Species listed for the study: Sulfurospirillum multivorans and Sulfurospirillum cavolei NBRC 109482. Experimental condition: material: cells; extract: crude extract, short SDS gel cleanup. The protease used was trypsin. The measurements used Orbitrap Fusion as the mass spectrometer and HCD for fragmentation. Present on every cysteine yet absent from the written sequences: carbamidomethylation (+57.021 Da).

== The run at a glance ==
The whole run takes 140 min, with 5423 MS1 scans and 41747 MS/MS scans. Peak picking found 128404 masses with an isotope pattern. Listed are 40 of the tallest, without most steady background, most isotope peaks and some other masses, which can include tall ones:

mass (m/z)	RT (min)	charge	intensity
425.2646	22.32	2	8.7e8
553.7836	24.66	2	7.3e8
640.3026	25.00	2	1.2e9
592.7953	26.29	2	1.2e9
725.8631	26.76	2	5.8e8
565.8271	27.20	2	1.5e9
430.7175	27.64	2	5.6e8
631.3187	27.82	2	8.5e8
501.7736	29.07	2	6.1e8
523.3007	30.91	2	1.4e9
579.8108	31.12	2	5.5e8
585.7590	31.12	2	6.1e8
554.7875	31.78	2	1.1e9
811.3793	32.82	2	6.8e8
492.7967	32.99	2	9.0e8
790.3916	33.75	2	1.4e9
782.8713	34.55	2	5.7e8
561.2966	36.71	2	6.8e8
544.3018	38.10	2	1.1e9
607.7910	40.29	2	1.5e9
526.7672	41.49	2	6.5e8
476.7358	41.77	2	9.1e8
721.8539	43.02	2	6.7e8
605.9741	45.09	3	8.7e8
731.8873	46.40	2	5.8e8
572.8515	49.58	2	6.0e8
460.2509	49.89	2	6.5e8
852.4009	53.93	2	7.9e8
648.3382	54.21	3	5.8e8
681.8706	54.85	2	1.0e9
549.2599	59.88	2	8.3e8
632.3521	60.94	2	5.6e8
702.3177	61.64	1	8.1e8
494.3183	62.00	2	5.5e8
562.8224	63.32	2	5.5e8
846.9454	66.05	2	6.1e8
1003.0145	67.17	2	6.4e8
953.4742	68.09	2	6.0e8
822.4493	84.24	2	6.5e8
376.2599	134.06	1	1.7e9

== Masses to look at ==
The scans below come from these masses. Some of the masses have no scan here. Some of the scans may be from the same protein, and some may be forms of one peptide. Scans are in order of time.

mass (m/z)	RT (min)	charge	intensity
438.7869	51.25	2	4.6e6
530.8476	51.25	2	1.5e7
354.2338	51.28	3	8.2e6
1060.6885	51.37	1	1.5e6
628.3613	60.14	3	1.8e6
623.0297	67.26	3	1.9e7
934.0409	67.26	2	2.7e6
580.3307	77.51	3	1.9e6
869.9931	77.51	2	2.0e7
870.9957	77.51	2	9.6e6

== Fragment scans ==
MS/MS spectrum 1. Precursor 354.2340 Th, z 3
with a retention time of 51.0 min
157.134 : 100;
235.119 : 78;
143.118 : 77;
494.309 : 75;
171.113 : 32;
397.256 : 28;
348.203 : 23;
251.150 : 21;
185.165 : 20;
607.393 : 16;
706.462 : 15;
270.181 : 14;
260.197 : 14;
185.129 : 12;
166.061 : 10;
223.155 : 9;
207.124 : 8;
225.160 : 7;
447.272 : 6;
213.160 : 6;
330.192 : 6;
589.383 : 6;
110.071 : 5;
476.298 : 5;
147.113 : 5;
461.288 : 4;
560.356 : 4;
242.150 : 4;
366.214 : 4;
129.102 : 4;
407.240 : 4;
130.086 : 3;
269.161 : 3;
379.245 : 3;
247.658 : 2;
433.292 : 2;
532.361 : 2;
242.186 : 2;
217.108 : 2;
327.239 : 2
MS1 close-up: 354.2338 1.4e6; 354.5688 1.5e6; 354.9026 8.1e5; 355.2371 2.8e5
Peak assignments:
y1 +K: 147.11
y2 +L: 260.20
y3 +H: 397.26
y4 +P: 494.31
y4++: 247.66
y5 +L: 607.39
y6 +V: 706.46
b2 +AI: 185.13
b3 +G: 242.15
y1-H2O: 129.10
y1-NH3: 130.09
y2-H2O: 242.19
y3-H2O: 379.25
y4-H2O: 476.30
a2: 157.13
IG-CO internal: 143.12
IG internal: 171.11
LV-CO internal: 185.17
PH-CO internal: 207.12
LV internal: 213.16
HL-CO internal: 223.16
PH internal: 235.12
HL internal: 251.15
GLV internal: 270.18
LPH internal: 348.20
VLPH internal: 447.27
LPHL internal: 461.29
H immonium: 110.07
Peptide candidates:
1. AIGLVLPHLK, very strong
From: Glyceraldehyde-3-phosphate dehydrogenase (gapA, A0AA86AL51)

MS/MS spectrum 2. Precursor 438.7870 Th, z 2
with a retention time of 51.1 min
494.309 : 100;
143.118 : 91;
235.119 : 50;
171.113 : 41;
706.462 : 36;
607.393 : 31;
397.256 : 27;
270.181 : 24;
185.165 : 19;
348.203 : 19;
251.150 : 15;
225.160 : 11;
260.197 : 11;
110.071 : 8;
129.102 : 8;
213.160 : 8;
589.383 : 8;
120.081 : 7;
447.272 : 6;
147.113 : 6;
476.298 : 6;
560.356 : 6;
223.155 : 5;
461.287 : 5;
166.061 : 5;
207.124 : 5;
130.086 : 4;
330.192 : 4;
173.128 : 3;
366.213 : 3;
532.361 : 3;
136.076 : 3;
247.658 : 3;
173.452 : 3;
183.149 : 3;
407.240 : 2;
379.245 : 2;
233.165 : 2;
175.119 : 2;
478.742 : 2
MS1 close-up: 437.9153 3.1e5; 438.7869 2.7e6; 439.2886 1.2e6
Against scan 1, the neutral mass is about 184.12 Da lighter. Recurring here: scan 1's y1, y2, y3, y4, y4++, y5 and y6.
Peak assignments:
y1 +K: 147.11
y2 +L: 260.20
y3 +H: 397.26
y4 +P: 494.31
y4++: 247.66
y5 +L: 607.39
y6 +V: 706.46
b2 +GL: 171.11
b3 +V: 270.18
y1-H2O: 129.10
y1-NH3: 130.09
y3-H2O: 379.25
y4-H2O: 476.30
a2: 143.12
LV-CO internal: 185.17
PH-CO internal: 207.12
LV internal: 213.16
HL-CO internal: 223.16
PH internal: 235.12
HL internal: 251.15
LPH internal: 348.20
VLPH internal: 447.27
LPHL internal: 461.29
H immonium: 110.07
Peptide candidates:
1. GLVLPHLK, very strong
From: Glyceraldehyde-3-phosphate dehydrogenase (gapA, A0AA86AL51)

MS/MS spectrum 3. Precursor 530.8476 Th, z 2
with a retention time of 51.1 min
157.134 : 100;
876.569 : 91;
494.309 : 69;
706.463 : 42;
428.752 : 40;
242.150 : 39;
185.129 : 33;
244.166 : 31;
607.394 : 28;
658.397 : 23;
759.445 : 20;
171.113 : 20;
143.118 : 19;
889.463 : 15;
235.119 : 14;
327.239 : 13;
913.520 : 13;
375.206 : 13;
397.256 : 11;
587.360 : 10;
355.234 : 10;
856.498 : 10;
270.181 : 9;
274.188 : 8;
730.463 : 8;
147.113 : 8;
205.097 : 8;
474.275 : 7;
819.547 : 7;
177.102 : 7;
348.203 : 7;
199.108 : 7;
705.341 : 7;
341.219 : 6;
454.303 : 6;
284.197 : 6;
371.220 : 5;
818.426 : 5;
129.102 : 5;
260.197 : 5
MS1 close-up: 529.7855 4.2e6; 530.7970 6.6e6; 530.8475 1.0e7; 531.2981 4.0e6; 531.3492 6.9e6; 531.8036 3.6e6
Same neutral mass as scan 1, at another charge and at about the same time. Shared peaks include scan 1's b2, b3, y1, y2, y3, y4, y5 and y6.
Peak assignments:
y1 +K: 147.11
y2 +L: 260.20
y3 +H: 397.26
y4 +P: 494.31
y5 +L: 607.39
y6 +V: 706.46
y7 +L: 819.55
y8 +G: 876.57
b2 +AI: 185.13
b3 +G: 242.15
b4 +L: 355.23
b5 +V: 454.30
y1-H2O: 129.10
a2: 157.13
a4: 327.24
IG-CO internal: 143.12
IG internal: 171.11
PH internal: 235.12
GLV internal: 270.18
IGL internal: 284.20
LPH internal: 348.20
Peptide candidates:
1. AIGLVLPHLK, very strong
From: Glyceraldehyde-3-phosphate dehydrogenase (gapA, A0AA86AL51)
Probable second peptide in the scan: FGPTALVMPK, 2+, precursor 530.80. Ions: b2 205.10, y2 244.17, y3 375.21, y4 474.28, y5 587.36, y6 658.40, y7 759.45, y8 856.50, y9 913.52

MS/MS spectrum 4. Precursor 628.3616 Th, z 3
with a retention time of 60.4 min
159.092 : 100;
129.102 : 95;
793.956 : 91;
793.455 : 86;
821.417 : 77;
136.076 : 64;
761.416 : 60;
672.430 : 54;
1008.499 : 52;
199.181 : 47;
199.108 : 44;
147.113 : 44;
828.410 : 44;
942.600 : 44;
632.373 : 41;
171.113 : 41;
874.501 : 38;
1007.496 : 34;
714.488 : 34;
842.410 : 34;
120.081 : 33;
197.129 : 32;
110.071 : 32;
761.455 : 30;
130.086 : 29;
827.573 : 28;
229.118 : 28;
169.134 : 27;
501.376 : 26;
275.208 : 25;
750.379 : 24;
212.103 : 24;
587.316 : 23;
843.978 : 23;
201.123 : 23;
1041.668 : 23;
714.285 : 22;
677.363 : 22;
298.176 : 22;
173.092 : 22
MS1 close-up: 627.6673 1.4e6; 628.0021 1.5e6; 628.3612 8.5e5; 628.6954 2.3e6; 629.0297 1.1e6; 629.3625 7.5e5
Peak assignments:
y1 +K: 147.11
y2 +K: 275.21
y4 +LL: 501.38
y6 +NV: 714.49
y7 +L: 827.57
y8 +D: 942.60
y9 +V: 1041.67
y14++: 793.46
y15++ +T: 843.98
b2 +VP: 197.13
b3 +T: 298.18
b8: 842.41
y1-H2O: 129.10
y1-NH3: 130.09
y14-CH4SO++: 761.46
b7-H2O: 677.36
a2: 169.13
y14++ iso1: 793.96
Peptide candidates:
1. VPTPNVSM(+15.99)VDLNVLLKK, very strong
From: Glyceraldehyde-3-phosphate dehydrogenase (gapA, A0AA86AL51)

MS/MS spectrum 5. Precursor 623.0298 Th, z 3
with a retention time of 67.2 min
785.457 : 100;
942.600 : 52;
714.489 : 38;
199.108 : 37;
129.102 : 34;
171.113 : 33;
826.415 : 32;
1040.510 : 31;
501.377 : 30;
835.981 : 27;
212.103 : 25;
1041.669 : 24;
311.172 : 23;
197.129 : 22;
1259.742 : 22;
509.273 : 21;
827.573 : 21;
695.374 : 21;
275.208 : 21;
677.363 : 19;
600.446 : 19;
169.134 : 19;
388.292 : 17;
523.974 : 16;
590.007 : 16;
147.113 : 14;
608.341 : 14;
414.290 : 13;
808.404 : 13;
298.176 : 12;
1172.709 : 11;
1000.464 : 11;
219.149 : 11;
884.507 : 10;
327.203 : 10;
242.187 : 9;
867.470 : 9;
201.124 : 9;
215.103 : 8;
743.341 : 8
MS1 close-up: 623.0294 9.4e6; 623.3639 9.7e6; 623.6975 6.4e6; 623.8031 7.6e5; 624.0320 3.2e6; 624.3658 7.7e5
Against scan 4, the neutral mass is about 16.00 Da lighter. Shared peaks include scan 4's b3, y1, y2, y4, y6, y7, y8 and y9. Shifted by that mass, divided by the ion's charge: that scan's b8 to 826.42, y14++ to 785.46, y15++ to 835.98.
Peak assignments:
y1 +K: 147.11
y2 +K: 275.21
y3 +L: 388.29
y4 +L: 501.38
y5 +V: 600.45
y6 +N: 714.49
y7 +L: 827.57
y7++: 414.29
y8 +D: 942.60
y9 +V: 1041.67
y10 +M: 1172.71
y11 +S: 1259.74
y14++ +PNV: 785.46
y14+++: 523.97
y15++ +T: 835.98
y16++ +P: 884.51
y16+++: 590.01
b2 +VP: 197.13
b3 +T: 298.18
b5 +PN: 509.27
b6 +V: 608.34
b7 +S: 695.37
b8 +M: 826.42
b10 +VD: 1040.51
y1-H2O: 129.10
b7-H2O: 677.36
b8-H2O: 808.40
a2: 169.13
PT-CO internal: 171.11
PT internal: 199.11
PN internal: 212.10
VD internal: 215.10
LK internal: 242.19
PNV internal: 311.17
LNV internal: 327.20
Peptide candidates:
1. VPTPNVSMVDLNVLLKK, very strong
From: Glyceraldehyde-3-phosphate dehydrogenase (gapA, A0AA86AL51)

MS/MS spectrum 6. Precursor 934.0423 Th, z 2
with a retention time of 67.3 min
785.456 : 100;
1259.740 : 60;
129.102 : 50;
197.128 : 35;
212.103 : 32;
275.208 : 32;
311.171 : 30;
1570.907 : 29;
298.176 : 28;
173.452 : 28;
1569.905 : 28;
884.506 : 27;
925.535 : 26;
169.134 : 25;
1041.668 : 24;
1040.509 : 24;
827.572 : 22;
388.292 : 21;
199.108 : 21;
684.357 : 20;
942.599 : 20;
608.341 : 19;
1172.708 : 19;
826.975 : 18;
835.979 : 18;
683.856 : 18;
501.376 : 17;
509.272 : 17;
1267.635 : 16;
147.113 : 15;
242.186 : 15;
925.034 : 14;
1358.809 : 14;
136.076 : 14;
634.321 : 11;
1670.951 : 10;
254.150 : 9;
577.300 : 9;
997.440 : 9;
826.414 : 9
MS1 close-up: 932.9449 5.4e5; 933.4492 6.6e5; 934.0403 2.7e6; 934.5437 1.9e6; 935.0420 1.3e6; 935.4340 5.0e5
The same neutral mass as scan 5, at another charge and at about the same time. Shared peaks include that scan's y7, y8, y9, y10, y11, y14++, y15++ and y16++.
Peak assignments:
y1 +K: 147.11
y2 +K: 275.21
y3 +L: 388.29
y4 +L: 501.38
y7 +LNV: 827.57
y8 +D: 942.60
y9 +V: 1041.67
y10 +M: 1172.71
y11 +S: 1259.74
y12 +V: 1358.81
y14 +PN: 1569.91
y14++: 785.46
y15 +T: 1670.95
y15++: 835.98
y16++ +P: 884.51
b2 +VP: 197.13
b3 +T: 298.18
b5 +PN: 509.27
b6 +V: 608.34
b8 +SM: 826.41
b10 +VD: 1040.51
b12 +LN: 1267.64
y1-H2O: 129.10
y15-H2O++: 826.98
a2: 169.13
p-H2O++: 925.03
p-NH3++: 925.54
PT internal: 199.11
PN internal: 212.10
LK internal: 242.19
PNV internal: 311.17
y14 iso1: 1570.91
Peptide candidates:
1. VPTPNVSMVDLNVLLKK, very strong
From: Glyceraldehyde-3-phosphate dehydrogenase (gapA, A0AA86AL51)

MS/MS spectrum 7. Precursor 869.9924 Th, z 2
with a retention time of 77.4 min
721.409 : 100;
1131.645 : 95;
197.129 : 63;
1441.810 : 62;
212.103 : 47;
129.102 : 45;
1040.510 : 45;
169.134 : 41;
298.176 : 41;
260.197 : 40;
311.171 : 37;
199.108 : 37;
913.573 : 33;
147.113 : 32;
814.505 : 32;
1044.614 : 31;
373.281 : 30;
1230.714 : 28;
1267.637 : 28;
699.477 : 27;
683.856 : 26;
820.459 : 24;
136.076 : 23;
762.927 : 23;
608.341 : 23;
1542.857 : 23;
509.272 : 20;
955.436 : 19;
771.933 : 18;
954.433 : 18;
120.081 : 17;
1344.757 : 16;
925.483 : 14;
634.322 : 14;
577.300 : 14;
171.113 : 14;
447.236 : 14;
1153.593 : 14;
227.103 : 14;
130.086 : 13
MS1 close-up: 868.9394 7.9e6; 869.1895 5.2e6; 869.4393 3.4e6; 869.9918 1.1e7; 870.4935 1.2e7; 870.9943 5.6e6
Compared with scan 5, the neutral mass is about 128.10 Da lighter. Shared peaks include scan 5's b2, b3, b5, b6, b10 and y1. Shifted by that mass: scan 5's y3 to 260.20 (y2 here), y4 to 373.28 (y3 here), y7 to 699.48 (y6 here), y8 to 814.51 (y7 here), y9 to 913.57 (y8 here).
Peak assignments:
y1 +K: 147.11
y2 +L: 260.20
y3 +L: 373.28
y6 +LNV: 699.48
y7 +D: 814.51
y8 +V: 913.57
y9 +M: 1044.61
y10 +S: 1131.65
y11 +V: 1230.71
y12 +N: 1344.76
y13 +P: 1441.81
y13++: 721.41
y14 +T: 1542.86
y14++: 771.93
y15++ +P: 820.46
b2 +VP: 197.13
b3 +T: 298.18
b5 +PN: 509.27
b6 +V: 608.34
b9 +SMV: 925.48
b10 +D: 1040.51
b11 +L: 1153.59
b12 +N: 1267.64
y1-H2O: 129.10
y1-NH3: 130.09
y14-H2O++: 762.93
a2: 169.13
PT-CO internal: 171.11
PT internal: 199.11
PN internal: 212.10
PNV internal: 311.17
Peptide candidates:
1. VPTPNVSMVDLNVLLK, very strong
From: Glyceraldehyde-3-phosphate dehydrogenase (gapA, A0AA86AL51)

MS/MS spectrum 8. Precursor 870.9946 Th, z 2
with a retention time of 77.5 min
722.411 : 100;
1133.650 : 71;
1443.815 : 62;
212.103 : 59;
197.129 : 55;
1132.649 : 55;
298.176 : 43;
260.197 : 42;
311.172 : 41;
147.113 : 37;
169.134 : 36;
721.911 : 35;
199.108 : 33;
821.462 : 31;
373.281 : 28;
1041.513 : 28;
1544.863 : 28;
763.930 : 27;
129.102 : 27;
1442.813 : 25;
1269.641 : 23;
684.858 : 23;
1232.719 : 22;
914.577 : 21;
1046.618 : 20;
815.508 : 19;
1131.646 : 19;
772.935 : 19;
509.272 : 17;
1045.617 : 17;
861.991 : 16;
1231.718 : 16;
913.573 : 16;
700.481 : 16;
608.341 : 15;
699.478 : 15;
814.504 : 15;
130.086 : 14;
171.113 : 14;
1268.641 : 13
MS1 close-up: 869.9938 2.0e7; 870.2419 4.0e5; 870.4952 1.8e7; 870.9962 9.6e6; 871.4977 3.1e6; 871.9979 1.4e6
Peak assignments:
y1 +K: 147.11
y2 +L: 260.20
y3 +L: 373.28
y6 +LNV: 699.48
y7 +D: 814.50
y8 +V: 913.57
y10 +SM: 1131.65
b2 +VP: 197.13
b3 +T: 298.18
b5 +PN: 509.27
b6 +V: 608.34
y1-H2O: 129.10
y1-NH3: 130.09
a2: 169.13
PNV internal: 311.17
y6 iso1: 700.48
y7 iso1: 815.51
y8 iso1: 914.58
y10 iso1: 1132.65
y10 iso2: 1133.65
Peptide candidates:
1. VPTPNVSMVDLNVLLK picked at isotope +2, very strong
From: Glyceraldehyde-3-phosphate dehydrogenase (gapA, A0AA86AL51)

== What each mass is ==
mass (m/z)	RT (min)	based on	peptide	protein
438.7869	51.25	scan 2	GLVLPHLK	gapA
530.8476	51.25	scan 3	AIGLVLPHLK	gapA
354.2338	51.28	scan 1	AIGLVLPHLK	gapA
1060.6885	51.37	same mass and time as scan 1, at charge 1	AIGLVLPHLK	gapA
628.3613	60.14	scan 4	VPTPNVSM(+15.99)VDLNVLLKK	gapA
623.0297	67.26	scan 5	VPTPNVSMVDLNVLLKK	gapA
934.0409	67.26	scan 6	VPTPNVSMVDLNVLLKK	gapA
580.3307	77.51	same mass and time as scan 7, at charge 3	VPTPNVSMVDLNVLLK	gapA
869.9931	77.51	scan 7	VPTPNVSMVDLNVLLK	gapA
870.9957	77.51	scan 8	VPTPNVSMVDLNVLLK picked at isotope +2	gapA

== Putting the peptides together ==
- Scans 1, 2, 3, 4, 5, 6, 7 and 8: 4 peptides of Glyceraldehyde-3-phosphate dehydrogenase (gapA, A0AA86AL51). These scans cover residues 215-224 and 234-250 of its 332 residues.